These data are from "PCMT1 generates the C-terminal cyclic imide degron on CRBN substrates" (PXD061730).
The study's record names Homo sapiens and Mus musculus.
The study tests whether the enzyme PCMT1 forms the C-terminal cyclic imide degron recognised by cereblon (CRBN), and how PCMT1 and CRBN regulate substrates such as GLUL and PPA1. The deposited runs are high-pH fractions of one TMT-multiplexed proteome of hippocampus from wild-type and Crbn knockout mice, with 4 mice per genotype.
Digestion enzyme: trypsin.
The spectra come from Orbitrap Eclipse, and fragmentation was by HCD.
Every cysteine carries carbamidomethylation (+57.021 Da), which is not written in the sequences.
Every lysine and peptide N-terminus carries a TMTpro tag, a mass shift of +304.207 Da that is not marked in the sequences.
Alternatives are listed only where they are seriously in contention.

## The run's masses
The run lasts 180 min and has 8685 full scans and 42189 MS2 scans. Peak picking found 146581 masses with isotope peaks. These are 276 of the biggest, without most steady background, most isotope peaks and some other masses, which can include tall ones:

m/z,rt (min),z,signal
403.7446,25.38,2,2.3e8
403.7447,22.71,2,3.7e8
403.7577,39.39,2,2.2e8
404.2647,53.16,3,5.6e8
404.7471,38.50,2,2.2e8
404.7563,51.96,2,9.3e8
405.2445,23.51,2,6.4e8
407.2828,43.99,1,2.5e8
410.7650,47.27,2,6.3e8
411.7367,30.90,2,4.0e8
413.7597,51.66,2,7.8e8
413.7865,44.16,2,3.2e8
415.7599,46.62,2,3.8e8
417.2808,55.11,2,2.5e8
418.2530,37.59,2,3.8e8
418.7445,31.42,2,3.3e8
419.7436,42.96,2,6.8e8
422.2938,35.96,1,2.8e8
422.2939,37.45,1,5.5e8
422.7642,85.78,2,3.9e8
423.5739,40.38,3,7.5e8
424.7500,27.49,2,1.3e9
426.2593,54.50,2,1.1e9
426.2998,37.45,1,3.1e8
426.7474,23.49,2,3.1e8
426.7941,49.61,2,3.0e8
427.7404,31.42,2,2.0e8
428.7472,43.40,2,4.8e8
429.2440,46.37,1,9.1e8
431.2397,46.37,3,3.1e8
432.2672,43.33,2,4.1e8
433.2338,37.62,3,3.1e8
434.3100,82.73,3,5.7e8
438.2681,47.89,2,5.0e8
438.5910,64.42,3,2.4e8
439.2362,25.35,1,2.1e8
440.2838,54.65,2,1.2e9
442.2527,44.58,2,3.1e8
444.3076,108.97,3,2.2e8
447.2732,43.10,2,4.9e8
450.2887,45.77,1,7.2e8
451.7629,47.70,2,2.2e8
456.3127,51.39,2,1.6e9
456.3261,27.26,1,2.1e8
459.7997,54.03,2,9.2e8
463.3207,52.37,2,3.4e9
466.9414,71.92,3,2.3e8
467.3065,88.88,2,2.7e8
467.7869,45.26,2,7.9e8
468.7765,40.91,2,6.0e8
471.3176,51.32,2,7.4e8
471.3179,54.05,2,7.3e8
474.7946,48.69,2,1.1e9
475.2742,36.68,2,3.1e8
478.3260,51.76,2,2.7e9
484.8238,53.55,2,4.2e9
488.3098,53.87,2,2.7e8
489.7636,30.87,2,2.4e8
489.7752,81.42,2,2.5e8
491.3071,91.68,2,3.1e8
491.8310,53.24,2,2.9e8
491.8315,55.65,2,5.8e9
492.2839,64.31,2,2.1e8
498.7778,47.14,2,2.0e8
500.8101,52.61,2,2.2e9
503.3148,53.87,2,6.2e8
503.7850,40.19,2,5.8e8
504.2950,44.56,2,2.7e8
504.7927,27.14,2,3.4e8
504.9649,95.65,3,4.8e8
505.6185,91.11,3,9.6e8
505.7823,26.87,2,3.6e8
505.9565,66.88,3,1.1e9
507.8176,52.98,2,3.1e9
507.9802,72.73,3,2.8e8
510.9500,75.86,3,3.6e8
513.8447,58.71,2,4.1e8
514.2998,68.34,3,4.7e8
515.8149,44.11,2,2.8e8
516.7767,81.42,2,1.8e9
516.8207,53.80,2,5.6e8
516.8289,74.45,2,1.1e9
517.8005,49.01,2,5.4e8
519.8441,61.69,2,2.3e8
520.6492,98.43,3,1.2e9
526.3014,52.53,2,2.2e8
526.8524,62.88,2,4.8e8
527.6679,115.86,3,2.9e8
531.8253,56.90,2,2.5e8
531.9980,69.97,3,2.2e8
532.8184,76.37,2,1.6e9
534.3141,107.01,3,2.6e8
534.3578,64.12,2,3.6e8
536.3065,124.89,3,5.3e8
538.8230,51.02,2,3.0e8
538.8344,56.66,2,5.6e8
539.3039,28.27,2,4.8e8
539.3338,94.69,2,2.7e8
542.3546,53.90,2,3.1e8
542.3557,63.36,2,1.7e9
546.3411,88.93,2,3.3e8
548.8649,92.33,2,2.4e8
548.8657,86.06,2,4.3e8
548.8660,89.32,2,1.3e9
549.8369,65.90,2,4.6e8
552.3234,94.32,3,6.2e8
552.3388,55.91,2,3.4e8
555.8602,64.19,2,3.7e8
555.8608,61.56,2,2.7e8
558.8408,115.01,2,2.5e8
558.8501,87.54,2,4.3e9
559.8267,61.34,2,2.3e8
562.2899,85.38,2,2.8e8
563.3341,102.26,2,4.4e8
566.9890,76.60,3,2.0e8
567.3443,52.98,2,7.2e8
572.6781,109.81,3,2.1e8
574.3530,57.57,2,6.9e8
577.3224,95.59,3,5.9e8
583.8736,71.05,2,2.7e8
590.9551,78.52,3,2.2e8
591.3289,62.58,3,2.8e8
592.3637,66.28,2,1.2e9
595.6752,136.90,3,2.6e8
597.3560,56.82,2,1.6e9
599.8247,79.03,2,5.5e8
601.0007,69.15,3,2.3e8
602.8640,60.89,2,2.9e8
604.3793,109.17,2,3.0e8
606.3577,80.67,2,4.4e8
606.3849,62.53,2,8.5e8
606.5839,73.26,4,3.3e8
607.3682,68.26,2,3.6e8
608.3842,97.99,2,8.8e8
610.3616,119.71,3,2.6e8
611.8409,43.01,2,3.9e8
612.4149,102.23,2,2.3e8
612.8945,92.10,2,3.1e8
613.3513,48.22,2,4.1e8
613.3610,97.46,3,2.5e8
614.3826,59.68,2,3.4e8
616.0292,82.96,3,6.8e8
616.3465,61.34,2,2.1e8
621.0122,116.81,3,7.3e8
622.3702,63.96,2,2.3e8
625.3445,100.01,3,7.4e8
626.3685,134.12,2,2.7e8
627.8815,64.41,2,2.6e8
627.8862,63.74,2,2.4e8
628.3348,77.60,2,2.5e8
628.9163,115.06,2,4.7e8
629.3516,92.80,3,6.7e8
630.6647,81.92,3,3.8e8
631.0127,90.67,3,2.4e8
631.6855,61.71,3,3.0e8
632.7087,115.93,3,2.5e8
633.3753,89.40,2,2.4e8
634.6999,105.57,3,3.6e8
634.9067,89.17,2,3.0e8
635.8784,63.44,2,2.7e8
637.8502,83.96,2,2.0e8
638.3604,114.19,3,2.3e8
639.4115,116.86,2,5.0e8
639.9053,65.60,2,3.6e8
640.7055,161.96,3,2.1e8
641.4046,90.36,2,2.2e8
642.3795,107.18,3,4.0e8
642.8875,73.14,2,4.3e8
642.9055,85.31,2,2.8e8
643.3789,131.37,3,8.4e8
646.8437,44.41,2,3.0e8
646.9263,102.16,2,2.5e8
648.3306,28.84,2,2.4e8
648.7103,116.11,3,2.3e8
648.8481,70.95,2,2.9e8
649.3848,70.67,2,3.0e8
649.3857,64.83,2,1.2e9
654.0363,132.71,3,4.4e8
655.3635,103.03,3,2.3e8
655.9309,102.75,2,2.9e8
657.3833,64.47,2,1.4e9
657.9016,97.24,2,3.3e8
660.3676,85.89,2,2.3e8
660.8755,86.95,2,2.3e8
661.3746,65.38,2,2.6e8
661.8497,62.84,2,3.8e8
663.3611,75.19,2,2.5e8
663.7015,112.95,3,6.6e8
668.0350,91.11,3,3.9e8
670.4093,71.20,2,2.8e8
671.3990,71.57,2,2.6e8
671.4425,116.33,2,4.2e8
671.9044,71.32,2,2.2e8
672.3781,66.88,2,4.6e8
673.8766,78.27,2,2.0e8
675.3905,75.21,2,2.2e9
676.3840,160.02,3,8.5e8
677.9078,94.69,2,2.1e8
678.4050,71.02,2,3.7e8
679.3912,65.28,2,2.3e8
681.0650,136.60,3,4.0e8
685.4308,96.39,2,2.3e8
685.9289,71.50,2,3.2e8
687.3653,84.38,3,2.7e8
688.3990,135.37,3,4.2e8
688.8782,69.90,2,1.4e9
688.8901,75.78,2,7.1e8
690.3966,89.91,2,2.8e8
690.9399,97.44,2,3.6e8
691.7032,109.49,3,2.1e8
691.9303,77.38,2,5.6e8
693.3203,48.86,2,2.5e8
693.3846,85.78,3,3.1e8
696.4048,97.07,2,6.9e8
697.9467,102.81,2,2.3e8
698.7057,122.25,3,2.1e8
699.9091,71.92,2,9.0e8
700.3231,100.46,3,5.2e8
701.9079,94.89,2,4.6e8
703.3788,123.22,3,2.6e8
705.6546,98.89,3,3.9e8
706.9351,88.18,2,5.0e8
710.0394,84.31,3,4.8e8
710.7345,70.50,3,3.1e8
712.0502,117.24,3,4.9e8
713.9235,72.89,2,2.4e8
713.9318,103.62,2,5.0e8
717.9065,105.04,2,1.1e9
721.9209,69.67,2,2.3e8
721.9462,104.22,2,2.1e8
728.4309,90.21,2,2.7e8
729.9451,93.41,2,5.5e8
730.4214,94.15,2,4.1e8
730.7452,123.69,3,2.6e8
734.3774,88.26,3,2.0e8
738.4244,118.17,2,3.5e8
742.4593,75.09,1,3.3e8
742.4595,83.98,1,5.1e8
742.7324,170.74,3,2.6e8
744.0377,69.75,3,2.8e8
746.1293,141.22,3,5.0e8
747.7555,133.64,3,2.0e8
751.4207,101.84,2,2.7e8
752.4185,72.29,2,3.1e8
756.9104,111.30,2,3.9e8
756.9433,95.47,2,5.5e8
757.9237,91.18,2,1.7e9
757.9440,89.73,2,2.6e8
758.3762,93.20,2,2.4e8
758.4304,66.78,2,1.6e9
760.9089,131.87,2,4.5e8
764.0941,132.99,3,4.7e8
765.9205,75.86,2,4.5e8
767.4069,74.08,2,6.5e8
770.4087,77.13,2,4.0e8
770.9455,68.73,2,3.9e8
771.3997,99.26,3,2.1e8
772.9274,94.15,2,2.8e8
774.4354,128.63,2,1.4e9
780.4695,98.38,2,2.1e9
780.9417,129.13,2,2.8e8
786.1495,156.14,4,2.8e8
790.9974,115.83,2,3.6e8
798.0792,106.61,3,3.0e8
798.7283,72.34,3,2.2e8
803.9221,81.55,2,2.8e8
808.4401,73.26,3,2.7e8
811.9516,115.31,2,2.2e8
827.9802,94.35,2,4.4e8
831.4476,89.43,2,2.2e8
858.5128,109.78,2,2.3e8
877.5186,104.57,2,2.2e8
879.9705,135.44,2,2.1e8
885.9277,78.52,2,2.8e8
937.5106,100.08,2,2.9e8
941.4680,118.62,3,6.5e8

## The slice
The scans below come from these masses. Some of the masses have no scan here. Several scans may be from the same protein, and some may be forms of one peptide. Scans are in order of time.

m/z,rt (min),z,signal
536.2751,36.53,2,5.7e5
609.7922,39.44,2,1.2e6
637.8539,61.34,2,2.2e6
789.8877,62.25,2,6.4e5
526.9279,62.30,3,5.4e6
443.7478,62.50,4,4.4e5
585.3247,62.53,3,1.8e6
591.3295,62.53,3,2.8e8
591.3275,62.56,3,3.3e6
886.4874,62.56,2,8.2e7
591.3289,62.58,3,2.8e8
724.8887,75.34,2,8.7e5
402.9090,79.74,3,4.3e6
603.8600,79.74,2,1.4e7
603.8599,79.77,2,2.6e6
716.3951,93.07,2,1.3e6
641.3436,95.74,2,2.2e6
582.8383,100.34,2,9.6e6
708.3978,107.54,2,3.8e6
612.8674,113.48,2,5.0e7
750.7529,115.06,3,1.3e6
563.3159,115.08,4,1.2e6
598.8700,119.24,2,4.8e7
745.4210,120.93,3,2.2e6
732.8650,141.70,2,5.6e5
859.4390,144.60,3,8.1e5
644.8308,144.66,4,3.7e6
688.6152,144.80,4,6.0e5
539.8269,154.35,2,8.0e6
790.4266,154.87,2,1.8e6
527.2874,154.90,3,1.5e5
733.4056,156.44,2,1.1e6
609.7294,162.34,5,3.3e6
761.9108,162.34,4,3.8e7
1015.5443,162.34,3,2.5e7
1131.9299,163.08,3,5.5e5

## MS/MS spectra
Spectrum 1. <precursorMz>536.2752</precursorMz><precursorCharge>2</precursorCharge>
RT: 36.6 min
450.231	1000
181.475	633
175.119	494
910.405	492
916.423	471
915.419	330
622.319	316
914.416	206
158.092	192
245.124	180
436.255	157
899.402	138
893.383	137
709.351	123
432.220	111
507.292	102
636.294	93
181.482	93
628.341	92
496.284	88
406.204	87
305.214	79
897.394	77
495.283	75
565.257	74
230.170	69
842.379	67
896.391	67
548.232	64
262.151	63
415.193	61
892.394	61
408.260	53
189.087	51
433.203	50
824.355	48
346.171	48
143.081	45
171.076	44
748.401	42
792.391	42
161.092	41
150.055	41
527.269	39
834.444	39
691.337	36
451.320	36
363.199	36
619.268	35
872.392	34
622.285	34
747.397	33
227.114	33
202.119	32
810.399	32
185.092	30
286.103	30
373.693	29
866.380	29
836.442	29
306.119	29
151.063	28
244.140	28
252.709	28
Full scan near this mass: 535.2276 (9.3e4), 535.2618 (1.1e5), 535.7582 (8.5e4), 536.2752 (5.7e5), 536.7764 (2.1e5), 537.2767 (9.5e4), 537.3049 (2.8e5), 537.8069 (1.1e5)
Annotation: y4 (450.23); y1 (175.12); b3 (622.32); y1-NH3 (158.09); y2-NH3 (245.12); b1 (436.26); b4 (709.35); y4-H2O (432.22); b2 (507.29); y6 (636.29); tag ion (305.21); y5 (565.26); y5-NH3 (548.23); y2 (262.15); a1 (408.26); internal ST (189.09); y4-NH3 (433.20); y3-NH3 (346.17); internal ST-H2O (171.08); b5-H2O (792.39); internal ST-CO (161.09); precursor-H2O^2 (527.27); b4-H2O (691.34); y3 (363.20); y6-NH3 (619.27); b5 (810.40); y2-H2O (244.14)
Likeliest peptide: MADSTSR
Estimated probability: 99%

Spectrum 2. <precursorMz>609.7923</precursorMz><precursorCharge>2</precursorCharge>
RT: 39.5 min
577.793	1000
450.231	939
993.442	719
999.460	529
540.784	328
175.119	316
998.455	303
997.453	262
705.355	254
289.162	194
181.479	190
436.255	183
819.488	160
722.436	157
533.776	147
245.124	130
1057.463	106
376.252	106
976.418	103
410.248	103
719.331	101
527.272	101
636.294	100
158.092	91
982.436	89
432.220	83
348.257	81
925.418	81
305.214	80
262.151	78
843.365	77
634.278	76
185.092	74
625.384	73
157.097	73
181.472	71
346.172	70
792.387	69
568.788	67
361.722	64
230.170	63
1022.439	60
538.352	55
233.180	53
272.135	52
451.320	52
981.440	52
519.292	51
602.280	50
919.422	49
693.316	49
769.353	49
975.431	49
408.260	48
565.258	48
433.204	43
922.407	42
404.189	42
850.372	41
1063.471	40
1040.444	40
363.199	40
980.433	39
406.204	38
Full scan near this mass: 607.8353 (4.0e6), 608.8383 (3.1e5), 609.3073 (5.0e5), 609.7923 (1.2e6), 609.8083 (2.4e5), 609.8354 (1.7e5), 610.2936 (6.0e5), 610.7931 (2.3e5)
Relative to scan 1, this peptide measures about 147.03 Da heavier. The peaks in common include scan 1's b1, y1, y2, y3, y4, y5 and y6. Shifted by that mass: that scan's b3 to 769.35 (b4 here).
Annotation: precursor-CH4SO^2 (577.79); y4 (450.23); y1 (175.12); b4-CH4SO (705.36); b1 (436.26); y2-NH3 (245.12); y7-CH4SO (719.33); y6 (636.29); y1-NH3 (158.09); y4-H2O (432.22); tag ion (305.21); y2 (262.15); y3-NH3 (346.17); b5-CH4SO (792.39); b2-CH4SO (519.29); b4 (769.35); a1 (408.26); y5 (565.26); y4-NH3 (433.20); y3 (363.20)
Likeliest peptide: MM(ox)ADSTSR
Estimated probability: 95%

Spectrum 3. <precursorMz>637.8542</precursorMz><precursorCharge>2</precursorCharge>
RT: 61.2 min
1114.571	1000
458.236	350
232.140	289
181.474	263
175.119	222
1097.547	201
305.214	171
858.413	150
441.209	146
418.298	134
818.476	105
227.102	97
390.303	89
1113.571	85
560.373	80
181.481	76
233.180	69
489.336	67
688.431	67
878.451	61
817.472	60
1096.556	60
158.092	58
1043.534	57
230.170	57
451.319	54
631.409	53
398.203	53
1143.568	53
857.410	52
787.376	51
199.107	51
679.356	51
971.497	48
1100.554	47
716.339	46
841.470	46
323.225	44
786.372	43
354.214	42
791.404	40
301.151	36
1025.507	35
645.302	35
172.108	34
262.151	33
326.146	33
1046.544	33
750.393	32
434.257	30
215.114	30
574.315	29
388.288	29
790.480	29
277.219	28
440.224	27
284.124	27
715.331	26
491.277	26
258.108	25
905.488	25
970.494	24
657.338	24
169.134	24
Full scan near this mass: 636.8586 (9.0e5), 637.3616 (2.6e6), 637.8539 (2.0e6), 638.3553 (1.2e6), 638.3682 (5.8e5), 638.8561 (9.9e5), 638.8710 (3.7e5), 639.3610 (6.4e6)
Annotation: y4 (458.24); y2 (232.14); y1 (175.12); tag ion (305.21); y4-NH3 (441.21); b1 (418.30); a1 (390.30); b3 (560.37); b2 (489.34); b5 (688.43); b6 (817.47); y1-NH3 (158.09); b4 (631.41); y9 (857.41); y8 (786.37); y2-NH3 (215.11); y4-H2O (440.22); internal GEP (284.12); y7 (715.33); internal AGE (258.11)
Likeliest peptide: LAAAGEPEGR
Estimated probability: 99%

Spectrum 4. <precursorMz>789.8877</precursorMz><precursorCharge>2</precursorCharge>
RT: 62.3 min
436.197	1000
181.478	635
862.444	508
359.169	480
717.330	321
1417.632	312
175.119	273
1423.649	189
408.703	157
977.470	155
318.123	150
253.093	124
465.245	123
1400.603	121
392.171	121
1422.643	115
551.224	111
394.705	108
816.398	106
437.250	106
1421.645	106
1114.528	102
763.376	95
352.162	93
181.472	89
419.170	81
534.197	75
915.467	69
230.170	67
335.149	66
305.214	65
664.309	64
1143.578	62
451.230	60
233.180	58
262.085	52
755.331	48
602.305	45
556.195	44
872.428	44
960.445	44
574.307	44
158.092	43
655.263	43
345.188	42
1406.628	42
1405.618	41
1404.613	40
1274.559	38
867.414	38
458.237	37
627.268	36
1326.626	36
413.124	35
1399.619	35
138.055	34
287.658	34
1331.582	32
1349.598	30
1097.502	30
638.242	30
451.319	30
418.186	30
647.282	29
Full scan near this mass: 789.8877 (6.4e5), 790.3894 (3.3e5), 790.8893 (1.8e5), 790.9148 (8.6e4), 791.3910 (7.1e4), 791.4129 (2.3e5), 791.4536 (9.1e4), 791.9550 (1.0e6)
Annotation: y3 (436.20); y7 (862.44); b3 (717.33); y1 (175.12); y8 (977.47); y2-NH3 (318.12); internal HD (253.09); b1 (465.25); y4 (551.22); b4 (816.40); a1 (437.25); y9 (1114.53); y6 (763.38); internal HDV (352.16); y3-NH3 (419.17); y4-NH3 (534.20); b5 (915.47); y2 (335.15); tag ion (305.21); y5 (664.31); b7 (1143.58); internal HDVV (451.23); internal TC (262.09); b2 (602.31); y8-NH3 (960.45); a2 (574.31); y1-NH3 (158.09); b5^2 (458.24); y9-NH3 (1097.50); y3-H2O (418.19); y5-NH3 (647.28)
Likeliest peptide: CHDVVIDTCR
Estimated probability: 99%

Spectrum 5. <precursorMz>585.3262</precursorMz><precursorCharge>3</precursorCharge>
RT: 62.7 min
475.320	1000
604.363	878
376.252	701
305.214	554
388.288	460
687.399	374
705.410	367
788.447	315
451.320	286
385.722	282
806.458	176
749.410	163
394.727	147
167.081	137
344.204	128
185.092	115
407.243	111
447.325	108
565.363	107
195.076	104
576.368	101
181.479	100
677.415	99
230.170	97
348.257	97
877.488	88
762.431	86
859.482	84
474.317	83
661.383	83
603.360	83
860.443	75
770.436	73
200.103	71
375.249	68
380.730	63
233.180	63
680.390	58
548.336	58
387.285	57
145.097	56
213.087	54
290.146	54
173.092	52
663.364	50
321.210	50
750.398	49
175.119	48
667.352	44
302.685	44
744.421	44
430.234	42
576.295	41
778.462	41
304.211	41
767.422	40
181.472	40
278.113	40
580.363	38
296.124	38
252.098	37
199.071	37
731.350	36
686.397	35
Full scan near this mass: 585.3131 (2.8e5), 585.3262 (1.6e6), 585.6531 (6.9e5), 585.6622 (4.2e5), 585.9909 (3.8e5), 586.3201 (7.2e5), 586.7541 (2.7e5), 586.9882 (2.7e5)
Annotation: no ion series assigned
Likeliest peptide: no confident match

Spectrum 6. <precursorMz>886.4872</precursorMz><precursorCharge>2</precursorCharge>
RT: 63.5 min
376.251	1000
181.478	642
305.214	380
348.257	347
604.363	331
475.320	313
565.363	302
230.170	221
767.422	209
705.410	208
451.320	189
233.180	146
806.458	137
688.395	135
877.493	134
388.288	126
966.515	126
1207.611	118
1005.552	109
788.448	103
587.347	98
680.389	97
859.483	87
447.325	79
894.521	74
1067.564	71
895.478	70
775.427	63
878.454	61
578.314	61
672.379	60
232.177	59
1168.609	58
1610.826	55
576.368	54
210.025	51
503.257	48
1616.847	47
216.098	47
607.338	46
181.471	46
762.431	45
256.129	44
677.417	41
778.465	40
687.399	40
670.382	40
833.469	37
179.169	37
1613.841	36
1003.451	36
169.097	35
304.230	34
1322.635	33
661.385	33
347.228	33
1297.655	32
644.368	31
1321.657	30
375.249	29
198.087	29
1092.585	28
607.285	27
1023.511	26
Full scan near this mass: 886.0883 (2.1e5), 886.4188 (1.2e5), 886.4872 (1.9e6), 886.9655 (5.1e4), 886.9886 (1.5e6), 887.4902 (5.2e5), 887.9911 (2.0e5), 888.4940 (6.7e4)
Annotation: b1 (376.25); tag ion (305.21); a1 (348.26); b3 (604.36); b2 (475.32); y2 (565.36); y4 (767.42); b4 (705.41); y1 (451.32); b5 (806.46); b6 (877.49); y6 (966.52); b9 (1207.61); b7 (1005.55); b5-H2O (788.45); y3 (680.39); b6-H2O (859.48); a2 (447.33); y7 (1067.56); y5 (895.48); y5-NH3 (878.45); y8 (1168.61); a3 (576.37); internal QS (216.10); a4 (677.42); a5 (778.47); b4-H2O (687.40); y9 (1297.66); b10 (1321.66); internal QS-H2O (198.09); b8 (1092.59)
Likeliest peptide: AVETTAQSDNK
Estimated probability: 99%

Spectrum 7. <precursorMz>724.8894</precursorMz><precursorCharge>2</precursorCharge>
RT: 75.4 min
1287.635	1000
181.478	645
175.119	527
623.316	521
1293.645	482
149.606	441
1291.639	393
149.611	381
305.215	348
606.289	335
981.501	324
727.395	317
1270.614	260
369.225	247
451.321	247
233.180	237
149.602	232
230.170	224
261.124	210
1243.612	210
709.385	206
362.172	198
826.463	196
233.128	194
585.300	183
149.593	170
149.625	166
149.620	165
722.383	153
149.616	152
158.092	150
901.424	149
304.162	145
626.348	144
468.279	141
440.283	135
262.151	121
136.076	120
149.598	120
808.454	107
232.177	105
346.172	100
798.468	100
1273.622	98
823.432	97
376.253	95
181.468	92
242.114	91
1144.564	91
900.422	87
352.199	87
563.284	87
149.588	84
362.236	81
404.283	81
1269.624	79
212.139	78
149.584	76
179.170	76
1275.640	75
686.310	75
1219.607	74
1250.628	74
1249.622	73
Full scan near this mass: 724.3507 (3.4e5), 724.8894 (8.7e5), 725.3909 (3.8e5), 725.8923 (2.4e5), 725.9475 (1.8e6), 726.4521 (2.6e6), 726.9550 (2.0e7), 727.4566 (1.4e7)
Annotation: y1 (175.12); y5 (623.32); tag ion (305.22); y5-NH3 (606.29); y9 (981.50); b4 (727.40); b4-H2O (709.39); internal PYT (362.17); b5 (826.46); y6 (722.38); y1-NH3 (158.09); b3 (626.35); b1 (468.28); a1 (440.28); y2 (262.15); imm(Y) (136.08); b5-H2O (808.45); y3-NH3 (346.17); a5 (798.47); y7 (823.43)
Likeliest peptide: YGTTVPYTSR
Estimated probability: 99%

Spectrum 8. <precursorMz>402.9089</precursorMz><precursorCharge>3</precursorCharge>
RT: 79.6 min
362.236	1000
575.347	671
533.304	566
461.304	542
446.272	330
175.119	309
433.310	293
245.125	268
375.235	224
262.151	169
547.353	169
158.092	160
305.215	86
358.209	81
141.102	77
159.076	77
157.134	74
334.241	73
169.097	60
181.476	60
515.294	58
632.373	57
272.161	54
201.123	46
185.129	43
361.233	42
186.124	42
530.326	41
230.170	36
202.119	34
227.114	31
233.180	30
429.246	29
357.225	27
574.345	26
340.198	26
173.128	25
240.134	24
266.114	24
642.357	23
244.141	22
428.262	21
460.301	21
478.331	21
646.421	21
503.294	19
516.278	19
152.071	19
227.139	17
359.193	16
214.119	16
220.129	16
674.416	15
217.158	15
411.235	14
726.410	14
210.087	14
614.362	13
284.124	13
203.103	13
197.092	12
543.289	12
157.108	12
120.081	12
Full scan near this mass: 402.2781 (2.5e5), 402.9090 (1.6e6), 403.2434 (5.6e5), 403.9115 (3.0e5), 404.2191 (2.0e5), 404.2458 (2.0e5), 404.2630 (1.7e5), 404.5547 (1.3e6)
Annotation: b1 (362.24); b3 (575.35); y5 (533.30); b2 (461.30); y4 (446.27); y1 (175.12); a2 (433.31); y2-NH3 (245.13); y3 (375.24); y2 (262.15); a3 (547.35); y1-NH3 (158.09); tag ion (305.22); y3-NH3 (358.21); internal SA (159.08); internal AL-CO (157.13); a1 (334.24); y5-H2O (515.29); y6 (632.37); internal SAL (272.16); internal LS (201.12); internal AL (185.13); internal VN-CO (186.12); y4-NH3 (429.25); y3-H2O (357.23); internal LS-CO (173.13); y2-H2O (244.14); y4-H2O (428.26); a4 (646.42); y5-NH3 (516.28); internal SALS (359.19); internal VN (214.12); b4 (674.42); y6-H2O (614.36); y1-H2O (157.11)
Likeliest peptide: GVNVSALSR
Estimated probability: 99%

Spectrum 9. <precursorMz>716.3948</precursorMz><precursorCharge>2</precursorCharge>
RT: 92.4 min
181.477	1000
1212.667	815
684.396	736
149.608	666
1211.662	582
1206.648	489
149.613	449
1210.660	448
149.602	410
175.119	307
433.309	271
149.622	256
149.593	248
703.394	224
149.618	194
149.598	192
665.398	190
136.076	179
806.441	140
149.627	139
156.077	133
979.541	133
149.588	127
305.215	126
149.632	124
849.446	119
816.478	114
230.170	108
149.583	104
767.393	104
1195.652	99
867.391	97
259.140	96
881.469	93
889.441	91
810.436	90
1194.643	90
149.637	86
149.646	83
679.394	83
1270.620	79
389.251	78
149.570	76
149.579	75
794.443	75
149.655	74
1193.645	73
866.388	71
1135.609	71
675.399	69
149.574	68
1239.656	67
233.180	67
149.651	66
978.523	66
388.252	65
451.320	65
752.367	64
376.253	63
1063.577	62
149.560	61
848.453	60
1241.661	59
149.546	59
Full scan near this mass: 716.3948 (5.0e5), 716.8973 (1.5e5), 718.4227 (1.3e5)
Annotation: precursor-CH4SO^2 (684.40); y1 (175.12); b4-CH4SO (703.39); y5 (665.40); imm(Y) (136.08); b6-CH4SO (979.54); tag ion (305.22); b5-CH4SO (816.48); b4 (767.39); y2-NH3 (259.14); y7 (881.47); y3 (389.25); y6 (794.44); b8-H2O (1239.66)
Likeliest peptide: M(ox)VSEIYLTR
Estimated probability: 90%

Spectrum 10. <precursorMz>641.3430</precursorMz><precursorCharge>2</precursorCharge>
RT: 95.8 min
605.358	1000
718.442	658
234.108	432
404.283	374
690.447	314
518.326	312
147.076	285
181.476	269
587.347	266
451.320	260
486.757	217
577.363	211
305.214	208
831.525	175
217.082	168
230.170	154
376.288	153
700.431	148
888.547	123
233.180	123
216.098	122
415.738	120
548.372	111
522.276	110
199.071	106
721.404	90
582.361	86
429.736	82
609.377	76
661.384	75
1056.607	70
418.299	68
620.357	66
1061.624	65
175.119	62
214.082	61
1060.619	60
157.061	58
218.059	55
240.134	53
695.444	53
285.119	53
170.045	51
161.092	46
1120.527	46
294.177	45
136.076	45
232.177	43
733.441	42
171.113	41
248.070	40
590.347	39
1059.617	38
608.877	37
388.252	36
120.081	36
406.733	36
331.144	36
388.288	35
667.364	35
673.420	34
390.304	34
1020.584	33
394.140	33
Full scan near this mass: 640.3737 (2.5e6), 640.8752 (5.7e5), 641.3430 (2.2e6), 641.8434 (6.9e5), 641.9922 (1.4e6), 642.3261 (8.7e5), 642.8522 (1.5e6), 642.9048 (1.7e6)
Annotation: b3 (605.36); b4 (718.44); y2 (234.11); b1 (404.28); a4 (690.45); b2 (518.33); y1 (147.08); b3-H2O (587.35); a3 (577.36); tag ion (305.21); b5 (831.53); y2-NH3 (217.08); a1 (376.29); b4-H2O (700.43); b6 (888.55); y2-H2O (216.10); internal GC (218.06); internal LG (171.11); internal CS (248.07); internal LGC (331.14); y3 (394.14)
Likeliest peptide: VNSILGCSQ
Estimated probability: 99%

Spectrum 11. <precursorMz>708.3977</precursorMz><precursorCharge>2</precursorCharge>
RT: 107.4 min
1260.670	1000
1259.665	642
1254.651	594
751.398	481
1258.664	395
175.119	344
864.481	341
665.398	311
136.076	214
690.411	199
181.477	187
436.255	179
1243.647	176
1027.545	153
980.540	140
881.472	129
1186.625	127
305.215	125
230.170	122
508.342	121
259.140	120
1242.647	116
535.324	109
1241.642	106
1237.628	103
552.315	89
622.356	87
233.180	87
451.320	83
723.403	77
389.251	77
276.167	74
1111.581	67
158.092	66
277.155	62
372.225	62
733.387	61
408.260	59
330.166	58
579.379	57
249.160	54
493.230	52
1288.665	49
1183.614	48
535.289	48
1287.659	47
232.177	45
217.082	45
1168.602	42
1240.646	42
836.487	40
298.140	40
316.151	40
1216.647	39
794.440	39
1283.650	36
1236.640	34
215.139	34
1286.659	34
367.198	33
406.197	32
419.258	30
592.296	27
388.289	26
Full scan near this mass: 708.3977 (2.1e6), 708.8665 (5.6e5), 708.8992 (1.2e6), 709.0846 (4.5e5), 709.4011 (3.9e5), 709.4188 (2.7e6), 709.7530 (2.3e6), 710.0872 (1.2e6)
Compared with scan 9, the neutral mass is about 15.99 Da lighter. The peaks in common include scan 9's y1, y3, y5, y6 and y7. Shifted by that mass: scan 9's b4 to 751.40.
Annotation: b4 (751.40); y1 (175.12); b5 (864.48); y5 (665.40); imm(Y) (136.08); b1 (436.26); b6 (1027.55); y8 (980.54); y7 (881.47); tag ion (305.22); y2-NH3 (259.14); b2 (535.32); y4 (552.32); b3 (622.36); a4 (723.40); y3 (389.25); y2 (276.17); y1-NH3 (158.09); y3-NH3 (372.23); b4-H2O (733.39); a1 (408.26); internal SEI (330.17); internal SEIY (493.23); y4-NH3 (535.29); a5 (836.49); internal VSE-H2O (298.14); internal VSE (316.15); y6 (794.44); internal EIY (406.20)
Likeliest peptide: MVSEIYLTR
Estimated probability: 99%

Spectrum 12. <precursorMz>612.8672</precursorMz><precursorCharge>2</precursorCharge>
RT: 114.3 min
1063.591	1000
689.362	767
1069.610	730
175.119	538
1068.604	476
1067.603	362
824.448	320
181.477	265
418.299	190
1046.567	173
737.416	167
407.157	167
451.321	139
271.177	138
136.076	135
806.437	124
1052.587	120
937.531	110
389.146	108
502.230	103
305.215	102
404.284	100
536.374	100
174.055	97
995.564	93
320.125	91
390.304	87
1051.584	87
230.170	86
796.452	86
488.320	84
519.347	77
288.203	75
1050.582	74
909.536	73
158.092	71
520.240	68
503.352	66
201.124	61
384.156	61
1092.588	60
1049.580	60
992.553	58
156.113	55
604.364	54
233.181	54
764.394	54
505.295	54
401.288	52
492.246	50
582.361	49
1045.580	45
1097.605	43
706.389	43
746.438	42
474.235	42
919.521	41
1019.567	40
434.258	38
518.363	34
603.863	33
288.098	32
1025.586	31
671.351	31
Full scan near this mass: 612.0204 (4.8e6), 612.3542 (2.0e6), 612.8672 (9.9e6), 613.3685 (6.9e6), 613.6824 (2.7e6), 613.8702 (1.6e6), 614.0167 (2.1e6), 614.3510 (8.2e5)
Annotation: y5-NH3 (689.36); y1 (175.12); b4 (824.45); b1 (418.30); b3 (737.42); internal TW(diox)S (407.16); y2-NH3 (271.18); b4-H2O (806.44); b5 (937.53); internal TW(diox)S-H2O (389.15); tag ion (305.22); a1 (390.30); a4 (796.45); y4 (488.32); b2 (519.35); y2 (288.20); a5 (909.54); y1-NH3 (158.09); internal TW(diox)SI (520.24); y3 (401.29); y5 (706.39); b5-H2O (919.52); precursor-H2O^2 (603.86)
Likeliest peptide: ITW(diox)SIIR
Estimated probability: 90%

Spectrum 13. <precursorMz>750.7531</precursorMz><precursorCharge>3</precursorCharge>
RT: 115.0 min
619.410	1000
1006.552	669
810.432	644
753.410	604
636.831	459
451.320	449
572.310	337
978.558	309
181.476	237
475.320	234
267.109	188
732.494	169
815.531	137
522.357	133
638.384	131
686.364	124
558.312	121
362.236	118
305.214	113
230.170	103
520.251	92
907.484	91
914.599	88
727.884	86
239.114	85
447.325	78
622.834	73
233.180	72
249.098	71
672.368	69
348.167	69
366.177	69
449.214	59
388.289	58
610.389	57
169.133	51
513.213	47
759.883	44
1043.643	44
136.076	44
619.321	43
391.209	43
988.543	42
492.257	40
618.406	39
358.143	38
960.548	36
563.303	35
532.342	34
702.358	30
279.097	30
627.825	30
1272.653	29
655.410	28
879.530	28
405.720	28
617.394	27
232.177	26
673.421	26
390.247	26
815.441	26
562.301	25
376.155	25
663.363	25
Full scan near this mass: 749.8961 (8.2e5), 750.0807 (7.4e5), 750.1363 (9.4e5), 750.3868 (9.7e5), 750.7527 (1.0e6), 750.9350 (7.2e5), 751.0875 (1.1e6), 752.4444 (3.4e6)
Annotation: y3 (619.41); b7 (1006.55); b5 (810.43); b4 (753.41); b9^2 (636.83); y1 (451.32); b8^2 (572.31); a7 (978.56); b2 (475.32); internal HE (267.11); y4 (732.49); y5-CH4SO (815.53); y2 (522.36); b3 (638.38); b10^2 (686.36); b1 (362.24); tag ion (305.21); b6 (907.48); y6-CH4SO (914.60); internal HE-CO (239.11); a2 (447.33); internal HE-H2O (249.10); internal VHE-H2O (348.17); internal VHE (366.18); a3 (610.39); internal HEVM(ox) (513.21); b11^2 (759.88); y7-CH4SO (1043.64); imm(Y) (136.08); internal GPVH (391.21); b7-H2O (988.54); internal EVM(ox)-H2O (358.14); b8-H2O^2 (563.30); internal YD (279.10); b9-H2O^2 (627.83); b9 (1272.65); y5 (879.53); internal PVHEV (562.30); internal EVM(ox) (376.16)
Likeliest peptide: GLYDGPVHEVM(ox)LPAK
Estimated probability: 99%

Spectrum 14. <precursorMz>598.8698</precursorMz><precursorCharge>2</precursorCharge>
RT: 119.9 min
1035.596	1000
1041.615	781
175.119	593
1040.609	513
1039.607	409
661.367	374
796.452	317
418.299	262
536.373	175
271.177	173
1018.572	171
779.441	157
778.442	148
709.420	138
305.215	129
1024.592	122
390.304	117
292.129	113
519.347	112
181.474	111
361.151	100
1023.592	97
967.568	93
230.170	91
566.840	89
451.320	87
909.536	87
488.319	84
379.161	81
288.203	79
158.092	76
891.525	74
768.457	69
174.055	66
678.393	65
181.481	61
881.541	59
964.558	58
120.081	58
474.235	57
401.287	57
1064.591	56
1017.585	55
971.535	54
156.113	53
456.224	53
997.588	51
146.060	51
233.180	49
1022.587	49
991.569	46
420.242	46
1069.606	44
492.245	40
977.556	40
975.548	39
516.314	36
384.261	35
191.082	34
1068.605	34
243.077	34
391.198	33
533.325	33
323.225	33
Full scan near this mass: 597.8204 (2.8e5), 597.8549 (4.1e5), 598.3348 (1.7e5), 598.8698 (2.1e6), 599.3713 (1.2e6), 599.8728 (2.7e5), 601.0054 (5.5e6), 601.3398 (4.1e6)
Against scan 12, this peptide measures about 27.99 Da lighter. Recurring here: scan 12's b1, b2, y1, y2, y3 and y4. Moved by the same mass: scan 12's b3 to 709.42, b4 to 796.45, b5 to 909.54, y5 to 678.39.
Annotation: y1 (175.12); y5-NH3 (661.37); b4 (796.45); b1 (418.30); y2-NH3 (271.18); y6 (779.44); b4-H2O (778.44); b3 (709.42); tag ion (305.22); a1 (390.30); b2 (519.35); internal TW(kyn)S-H2O (361.15); b5 (909.54); y4 (488.32); internal TW(kyn)S (379.16); y2 (288.20); y1-NH3 (158.09); b5-H2O (891.53); a4 (768.46); y5 (678.39); a5 (881.54); y3 (401.29); internal TW(kyn)SI (492.25); y3-NH3 (384.26); internal W(kyn)SI (391.20)
Likeliest peptide: ITW(kyn)SIIR
Estimated probability: 90%

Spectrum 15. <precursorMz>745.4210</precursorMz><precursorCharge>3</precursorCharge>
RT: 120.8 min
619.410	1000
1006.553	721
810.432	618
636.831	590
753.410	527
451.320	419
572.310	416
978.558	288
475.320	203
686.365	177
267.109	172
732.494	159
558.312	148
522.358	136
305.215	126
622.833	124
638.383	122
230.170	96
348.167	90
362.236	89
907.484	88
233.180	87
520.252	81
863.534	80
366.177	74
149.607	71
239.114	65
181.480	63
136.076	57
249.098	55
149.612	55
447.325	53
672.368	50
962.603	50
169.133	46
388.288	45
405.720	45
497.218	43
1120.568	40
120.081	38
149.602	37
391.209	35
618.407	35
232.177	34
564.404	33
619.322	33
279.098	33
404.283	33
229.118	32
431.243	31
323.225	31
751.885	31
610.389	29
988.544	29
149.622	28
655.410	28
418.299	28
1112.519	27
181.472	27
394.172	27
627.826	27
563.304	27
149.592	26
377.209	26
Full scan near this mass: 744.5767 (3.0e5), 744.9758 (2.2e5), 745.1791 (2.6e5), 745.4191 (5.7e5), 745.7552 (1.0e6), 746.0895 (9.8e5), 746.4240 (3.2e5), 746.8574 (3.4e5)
Relative to scan 13, this peptide measures about 16.00 Da lighter. Shared peaks include scan 13's b7, b8^2, b9^2, b10^2, y1, y2, y3 and y4. Shifted by that mass, divided by the ion's charge: that scan's b11^2 to 751.89, y5 to 863.53.
Annotation: y3 (619.41); b7 (1006.55); b5 (810.43); b9^2 (636.83); b4 (753.41); y1 (451.32); b8^2 (572.31); a7 (978.56); b2 (475.32); b10^2 (686.37); internal HE (267.11); y4 (732.49); y2 (522.36); tag ion (305.22); b3 (638.38); internal VHE-H2O (348.17); b1 (362.24); b6 (907.48); y5 (863.53); internal VHE (366.18); internal HE-CO (239.11); imm(Y) (136.08); internal HE-H2O (249.10); a2 (447.33); y6 (962.60); internal HEVM (497.22); internal GPVH (391.21); internal YD (279.10); internal EV (229.12); b11^2 (751.89); a3 (610.39); b7-H2O (988.54); b9-H2O^2 (627.83); b8-H2O^2 (563.30)
Likeliest peptide: GLYDGPVHEVMLPAK
Estimated probability: 99%

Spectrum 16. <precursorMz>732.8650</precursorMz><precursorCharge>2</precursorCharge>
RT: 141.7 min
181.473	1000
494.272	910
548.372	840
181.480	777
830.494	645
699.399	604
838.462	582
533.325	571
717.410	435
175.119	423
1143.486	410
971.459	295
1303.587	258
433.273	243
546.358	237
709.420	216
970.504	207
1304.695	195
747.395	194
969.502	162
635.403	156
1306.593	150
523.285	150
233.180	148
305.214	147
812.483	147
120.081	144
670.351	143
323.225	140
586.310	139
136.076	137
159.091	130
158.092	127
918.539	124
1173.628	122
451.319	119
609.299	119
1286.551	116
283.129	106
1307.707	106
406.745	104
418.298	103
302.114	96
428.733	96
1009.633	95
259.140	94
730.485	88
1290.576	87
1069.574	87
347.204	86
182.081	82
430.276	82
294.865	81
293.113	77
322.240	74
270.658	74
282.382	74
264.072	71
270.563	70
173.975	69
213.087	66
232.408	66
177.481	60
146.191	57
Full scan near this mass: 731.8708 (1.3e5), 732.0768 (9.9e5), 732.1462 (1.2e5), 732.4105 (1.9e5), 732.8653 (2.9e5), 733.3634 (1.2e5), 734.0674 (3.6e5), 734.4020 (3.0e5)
Annotation: y4 (494.27); y1 (175.12); b4 (971.46); b1 (523.29); tag ion (305.21); imm(F) (120.08); b2 (670.35); imm(W) (159.09); y1-NH3 (158.09); y5 (609.30); y2-NH3 (259.14); y3 (347.20)
Likeliest peptide: W(diox)FWDFATR
Estimated probability: 90%

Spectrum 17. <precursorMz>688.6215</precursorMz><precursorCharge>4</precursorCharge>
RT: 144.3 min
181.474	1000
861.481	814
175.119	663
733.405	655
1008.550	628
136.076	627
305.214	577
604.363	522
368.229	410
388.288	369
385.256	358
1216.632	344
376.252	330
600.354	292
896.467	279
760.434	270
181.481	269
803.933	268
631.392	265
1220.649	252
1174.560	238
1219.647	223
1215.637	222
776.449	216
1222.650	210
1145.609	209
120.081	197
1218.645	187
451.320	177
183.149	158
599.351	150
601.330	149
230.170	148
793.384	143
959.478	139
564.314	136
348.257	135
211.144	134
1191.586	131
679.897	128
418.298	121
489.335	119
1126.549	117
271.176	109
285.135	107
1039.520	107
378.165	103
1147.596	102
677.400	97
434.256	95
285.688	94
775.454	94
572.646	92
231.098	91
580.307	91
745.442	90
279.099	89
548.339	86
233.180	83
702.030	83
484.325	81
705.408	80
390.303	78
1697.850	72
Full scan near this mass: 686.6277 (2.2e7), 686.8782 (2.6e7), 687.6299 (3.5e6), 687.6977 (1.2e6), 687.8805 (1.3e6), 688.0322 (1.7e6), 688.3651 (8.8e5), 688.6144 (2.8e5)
Annotation: y7 (861.48); y1 (175.12); b4 (733.41); y8 (1008.55); imm(Y) (136.08); tag ion (305.21); b3 (604.36); y3-NH3 (368.23); y3 (385.26); b1 (376.25); b5 (896.47); y6 (760.43); b8^2 (803.93); y5 (631.39); b7 (1174.56); y9 (1145.61); imm(F) (120.08); internal PL-CO (183.15); a1 (348.26); internal PL (211.14); b2 (489.34); y2-NH3 (271.18); internal HF (285.14); internal FTE (378.17); internal TE (231.10); internal YD (279.10); internal DK (548.34); y4 (484.33); a4 (705.41)
Likeliest peptide: ALDEYYDKHFTEFVPLR
Estimated probability: 99%

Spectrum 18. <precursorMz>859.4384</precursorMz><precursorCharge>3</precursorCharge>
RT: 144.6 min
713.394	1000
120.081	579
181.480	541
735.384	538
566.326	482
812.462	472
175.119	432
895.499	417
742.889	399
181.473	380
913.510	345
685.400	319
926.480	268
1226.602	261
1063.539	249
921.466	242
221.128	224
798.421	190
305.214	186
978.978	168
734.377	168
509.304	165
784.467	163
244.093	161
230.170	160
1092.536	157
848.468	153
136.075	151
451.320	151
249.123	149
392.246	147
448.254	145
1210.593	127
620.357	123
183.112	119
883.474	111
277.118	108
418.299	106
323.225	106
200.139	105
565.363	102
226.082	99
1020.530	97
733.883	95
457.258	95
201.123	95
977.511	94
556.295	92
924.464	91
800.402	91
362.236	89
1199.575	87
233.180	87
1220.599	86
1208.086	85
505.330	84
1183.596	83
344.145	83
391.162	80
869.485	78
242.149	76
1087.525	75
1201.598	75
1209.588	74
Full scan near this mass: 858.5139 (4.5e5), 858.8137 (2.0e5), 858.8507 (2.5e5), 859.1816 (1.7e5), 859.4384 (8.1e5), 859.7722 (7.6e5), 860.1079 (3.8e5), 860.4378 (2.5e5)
Annotation: b4 (735.38); y1 (175.12); y11^2 (742.89); y7-NH3 (926.48); y9-NH3 (1226.60); y8-NH3 (1063.54); y14^2 (921.47); y6-NH3 (798.42); tag ion (305.21); y15^2 (978.98); y11-NH3^2 (734.38); b7 (1092.54); b5 (848.47); imm(Y) (136.08); b1 (392.25); b3 (620.36); y11-H2O^2 (733.88); b6 (977.51); y4-NH3 (556.30); y12^2 (800.40); b8 (1220.60); b2 (505.33); internal IDD (344.15); b17^2 (1201.60)
Likeliest peptide: SIDDLEDQLYHQLEQNRR
Estimated probability: 99%

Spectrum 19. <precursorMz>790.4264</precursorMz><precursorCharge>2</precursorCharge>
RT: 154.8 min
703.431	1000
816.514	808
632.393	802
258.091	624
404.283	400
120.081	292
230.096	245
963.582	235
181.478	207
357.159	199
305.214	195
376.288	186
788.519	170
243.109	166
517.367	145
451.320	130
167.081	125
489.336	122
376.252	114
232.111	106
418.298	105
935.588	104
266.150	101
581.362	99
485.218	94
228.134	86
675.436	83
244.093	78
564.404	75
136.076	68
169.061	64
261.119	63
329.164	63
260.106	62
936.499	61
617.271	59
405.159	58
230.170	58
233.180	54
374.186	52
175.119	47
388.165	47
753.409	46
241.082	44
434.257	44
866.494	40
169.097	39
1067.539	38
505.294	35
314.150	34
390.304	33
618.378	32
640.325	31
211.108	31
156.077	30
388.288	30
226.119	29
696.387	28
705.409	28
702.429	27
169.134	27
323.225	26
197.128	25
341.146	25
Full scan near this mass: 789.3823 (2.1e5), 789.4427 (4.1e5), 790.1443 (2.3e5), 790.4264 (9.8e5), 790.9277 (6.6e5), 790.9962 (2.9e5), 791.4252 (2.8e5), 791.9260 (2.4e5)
Annotation: b4 (703.43); b5 (816.51); b3 (632.39); internal PC (258.09); b1 (404.28); imm(F) (120.08); internal PC-CO (230.10); b6 (963.58); internal PCV (357.16); tag ion (305.21); a1 (376.29); a5 (788.52); y3-H2O (243.11); b2 (517.37); internal CV-CO (232.11); a6 (935.59); internal PCVQ (485.22); internal VQ (228.13); a4 (675.44); y3-NH3 (244.09); y3 (261.12); internal CV (260.11); y6 (617.27); internal FPC (405.16); internal CVQ (388.17)
Likeliest peptide: VLDALFPCVQGG
Estimated probability: 99%

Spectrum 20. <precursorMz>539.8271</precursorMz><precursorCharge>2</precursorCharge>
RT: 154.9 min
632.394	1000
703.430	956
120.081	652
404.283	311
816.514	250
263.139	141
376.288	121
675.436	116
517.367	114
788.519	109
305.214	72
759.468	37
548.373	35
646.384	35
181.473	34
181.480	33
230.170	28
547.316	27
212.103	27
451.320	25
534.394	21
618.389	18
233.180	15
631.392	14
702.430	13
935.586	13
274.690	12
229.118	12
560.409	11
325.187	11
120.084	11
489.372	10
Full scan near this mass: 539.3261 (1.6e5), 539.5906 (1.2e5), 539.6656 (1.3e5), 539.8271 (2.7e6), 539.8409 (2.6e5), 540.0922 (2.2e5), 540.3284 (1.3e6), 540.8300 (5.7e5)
Compared with scan 19, the neutral mass is about 501.20 Da lighter. Shared peaks include scan 19's b1, b2, b3, b4 and b5.
Annotation: b3 (632.39); b4 (703.43); imm(F) (120.08); b1 (404.28); b5 (816.51); y2 (263.14); a1 (376.29); a4 (675.44); b2 (517.37); a5 (788.52); tag ion (305.21); internal LD (229.12); a2 (489.37)
Likeliest peptide: VLDALFP
Estimated probability: 95%

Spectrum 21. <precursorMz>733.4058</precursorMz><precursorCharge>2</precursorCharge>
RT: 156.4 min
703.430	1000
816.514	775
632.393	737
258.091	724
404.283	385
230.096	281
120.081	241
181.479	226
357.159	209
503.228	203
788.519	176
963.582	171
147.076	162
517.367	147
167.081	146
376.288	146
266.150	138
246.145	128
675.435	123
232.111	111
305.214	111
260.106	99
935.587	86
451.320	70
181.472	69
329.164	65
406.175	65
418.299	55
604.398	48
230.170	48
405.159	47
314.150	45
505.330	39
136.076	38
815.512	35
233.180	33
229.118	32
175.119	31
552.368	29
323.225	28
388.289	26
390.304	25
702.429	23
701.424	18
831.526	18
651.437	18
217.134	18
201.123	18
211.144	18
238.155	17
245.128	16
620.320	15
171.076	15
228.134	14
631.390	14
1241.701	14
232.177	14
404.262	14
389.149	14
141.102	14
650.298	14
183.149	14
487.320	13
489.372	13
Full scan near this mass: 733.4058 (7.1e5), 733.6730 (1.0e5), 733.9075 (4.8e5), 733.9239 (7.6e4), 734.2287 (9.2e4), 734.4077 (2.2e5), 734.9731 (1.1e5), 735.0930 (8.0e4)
Against scan 19, the neutral mass is about 114.04 Da lighter. Recurring here: scan 19's b1, b2, b3, b4, b5 and b6. Shifted by that mass: that scan's y3 to 147.08 (y1 here), y6 to 503.23 (y4 here).
Annotation: b4 (703.43); b5 (816.51); b3 (632.39); internal PC (258.09); b1 (404.28); internal PC-CO (230.10); imm(F) (120.08); internal PCV (357.16); y4 (503.23); a5 (788.52); b6 (963.58); y1 (147.08); b2 (517.37); a1 (376.29); y2 (246.15); a4 (675.44); internal CV-CO (232.11); tag ion (305.21); internal CV (260.11); a6 (935.59); y3 (406.18); a3 (604.40); internal FPC (405.16); y2-NH3 (229.12); internal FP-CO (217.13); internal FP (245.13); y2-H2O (228.13); y3-NH3 (389.15); y5 (650.30); a2 (489.37)
Likeliest peptide: VLDALFPCVQ
Estimated probability: 99%

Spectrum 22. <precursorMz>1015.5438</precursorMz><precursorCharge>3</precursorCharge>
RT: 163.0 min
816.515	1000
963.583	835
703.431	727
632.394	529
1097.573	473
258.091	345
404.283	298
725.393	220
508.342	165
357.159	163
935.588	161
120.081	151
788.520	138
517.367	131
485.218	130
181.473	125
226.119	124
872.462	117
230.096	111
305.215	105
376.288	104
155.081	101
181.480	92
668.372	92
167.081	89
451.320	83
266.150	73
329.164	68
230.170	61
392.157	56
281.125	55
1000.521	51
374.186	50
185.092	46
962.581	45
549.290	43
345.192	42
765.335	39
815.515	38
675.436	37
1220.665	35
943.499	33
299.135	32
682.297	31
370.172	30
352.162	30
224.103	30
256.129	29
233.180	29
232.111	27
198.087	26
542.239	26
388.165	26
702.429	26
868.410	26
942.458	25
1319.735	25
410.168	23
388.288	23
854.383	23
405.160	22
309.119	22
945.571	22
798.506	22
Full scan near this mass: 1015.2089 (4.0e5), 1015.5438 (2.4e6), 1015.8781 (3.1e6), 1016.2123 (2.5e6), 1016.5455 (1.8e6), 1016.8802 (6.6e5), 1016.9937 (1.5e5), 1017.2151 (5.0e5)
Against scan 19, the neutral mass is about 1464.77 Da heavier. Recurring here: that scan's b1, b2, b3, b4, b5 and b6.
Annotation: b5 (816.52); b6 (963.58); b4 (703.43); b3 (632.39); y8 (1097.57); internal PC (258.09); b1 (404.28); y4 (725.39); y2 (508.34); internal PCV (357.16); a6 (935.59); imm(F) (120.08); a5 (788.52); b2 (517.37); internal PCVQ (485.22); internal PGA (226.12); y5 (872.46); internal PC-CO (230.10); tag ion (305.22); a1 (376.29); internal PG (155.08); y3 (668.37); y1 (451.32); y7 (1000.52); y8^2 (549.29); a4 (675.44); b8 (1220.67); y6 (943.50); internal PCVQG (542.24); internal CVQ (388.17); b9 (1319.74); internal FPC (405.16); b6-H2O (945.57); b5-H2O (798.51)
Likeliest peptide: VLDALFPCVQGGTTAIPGAFGCGK
Estimated probability: 99%

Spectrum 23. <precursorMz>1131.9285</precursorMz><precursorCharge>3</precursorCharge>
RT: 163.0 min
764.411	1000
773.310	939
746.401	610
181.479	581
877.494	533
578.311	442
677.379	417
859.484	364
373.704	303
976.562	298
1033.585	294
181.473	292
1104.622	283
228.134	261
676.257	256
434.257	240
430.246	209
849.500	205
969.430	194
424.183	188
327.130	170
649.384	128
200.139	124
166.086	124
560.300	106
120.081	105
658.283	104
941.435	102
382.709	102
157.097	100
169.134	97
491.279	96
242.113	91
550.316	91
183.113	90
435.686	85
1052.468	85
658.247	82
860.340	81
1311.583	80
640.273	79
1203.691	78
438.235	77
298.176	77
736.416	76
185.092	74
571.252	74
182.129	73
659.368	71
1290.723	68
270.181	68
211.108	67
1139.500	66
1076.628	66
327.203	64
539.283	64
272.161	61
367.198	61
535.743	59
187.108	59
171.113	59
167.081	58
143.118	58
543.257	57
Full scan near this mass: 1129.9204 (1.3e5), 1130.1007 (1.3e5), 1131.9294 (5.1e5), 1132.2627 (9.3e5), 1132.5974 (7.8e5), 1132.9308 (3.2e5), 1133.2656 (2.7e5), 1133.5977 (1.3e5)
Annotation: b5 (764.41); b5-H2O (746.40); b6 (877.49); b3 (578.31); b4 (677.38); b6-H2O (859.48); b7 (976.56); b8 (1033.59); b9 (1104.62); internal VQ (228.13); b1 (434.26); a6 (849.50); internal PPGGD (424.18); internal PGGD (327.13); a4 (649.38); internal VQ-CO (200.14); y1 (166.09); b3-H2O (560.30); imm(F) (120.08); internal VG (157.10); b2 (491.28); a3 (550.32); b10 (1203.69); internal PVT (298.18); a5 (736.42); internal SP (185.09); internal PPGGDF (571.25); b4-H2O (659.37); b11 (1290.72); internal IVG (270.18); a9 (1076.63); internal VQV (327.20); internal TLG (272.16); internal SV (187.11); internal AV (171.11); internal SP-H2O (167.08); internal AV-CO (143.12)
Likeliest peptide: EGSVSIVGAVSPPGGDFSDPVTSATLGIVQVF
Estimated probability: 90%

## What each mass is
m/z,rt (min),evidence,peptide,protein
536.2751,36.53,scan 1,MADSTSR,Atp6v1a
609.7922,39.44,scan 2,MM(ox)ADSTSR,Atp6v1a
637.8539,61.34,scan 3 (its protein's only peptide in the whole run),LAAAGEPEGR,Tmem41a (rests on one peptide)
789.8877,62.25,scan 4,CHDVVIDTCR,Vipas39
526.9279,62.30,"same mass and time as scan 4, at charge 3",CHDVVIDTCR,Vipas39
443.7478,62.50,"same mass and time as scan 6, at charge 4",AVETTAQSDNK,Atp6v1a
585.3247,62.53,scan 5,unassigned,-
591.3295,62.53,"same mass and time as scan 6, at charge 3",AVETTAQSDNK,Atp6v1a
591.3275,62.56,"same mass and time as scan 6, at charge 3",AVETTAQSDNK,Atp6v1a
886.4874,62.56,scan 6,AVETTAQSDNK,Atp6v1a
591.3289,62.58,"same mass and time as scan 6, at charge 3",AVETTAQSDNK,Atp6v1a
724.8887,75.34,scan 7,YGTTVPYTSR,Mpp2
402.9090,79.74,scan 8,GVNVSALSR,Atp6v1a
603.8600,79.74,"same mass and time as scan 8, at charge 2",GVNVSALSR,Atp6v1a
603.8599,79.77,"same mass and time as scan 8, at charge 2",GVNVSALSR,Atp6v1a
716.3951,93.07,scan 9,M(ox)VSEIYLTR,Plxna4 (or a close relative)
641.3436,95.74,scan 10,VNSILGCSQ,Hpx
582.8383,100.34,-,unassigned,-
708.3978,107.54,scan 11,MVSEIYLTR,Plxna4 (or a close relative)
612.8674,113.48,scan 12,ITW(diox)SIIR,Atp6v1a
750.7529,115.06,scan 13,GLYDGPVHEVM(ox)LPAK,Dpysl4
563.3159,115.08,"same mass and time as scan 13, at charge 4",GLYDGPVHEVM(ox)LPAK,Dpysl4
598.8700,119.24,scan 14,ITW(kyn)SIIR,Atp6v1a
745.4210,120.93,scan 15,GLYDGPVHEVMLPAK,Dpysl4
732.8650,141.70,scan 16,W(diox)FWDFATR,Hpx
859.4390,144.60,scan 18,SIDDLEDQLYHQLEQNRR,Tpm1
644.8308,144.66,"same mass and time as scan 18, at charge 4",SIDDLEDQLYHQLEQNRR,Tpm1
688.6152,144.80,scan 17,ALDEYYDKHFTEFVPLR,Atp6v1a
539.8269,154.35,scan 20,VLDALFP,Atp6v1a
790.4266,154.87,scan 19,VLDALFPCVQGG,Atp6v1a
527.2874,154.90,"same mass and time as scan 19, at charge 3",VLDALFPCVQGG,Atp6v1a
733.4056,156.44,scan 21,VLDALFPCVQ,Atp6v1a
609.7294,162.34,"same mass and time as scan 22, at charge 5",VLDALFPCVQGGTTAIPGAFGCGK,Atp6v1a
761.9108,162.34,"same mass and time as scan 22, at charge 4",VLDALFPCVQGGTTAIPGAFGCGK,Atp6v1a
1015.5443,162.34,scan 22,VLDALFPCVQGGTTAIPGAFGCGK,Atp6v1a
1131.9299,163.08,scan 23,EGSVSIVGAVSPPGGDFSDPVTSATLGIVQVF,Atp6v1a

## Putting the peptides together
- Scans 1, 2, 6, 8, 12, 14, 17, 19, 20, 21, 22 and 23: 11 peptides of V-type proton ATPase catalytic subunit A (Atp6v1a, P50516). These scans cover residues 121-129, 233-256, 346-353, 401-432, 460-476 and 554-571 of its 617 residues.
- Scans 10 and 16: 2 peptides of Hemopexin (Hpx, Q91X72). These scans cover residues 167-174 and 452-460 of its 460 residues.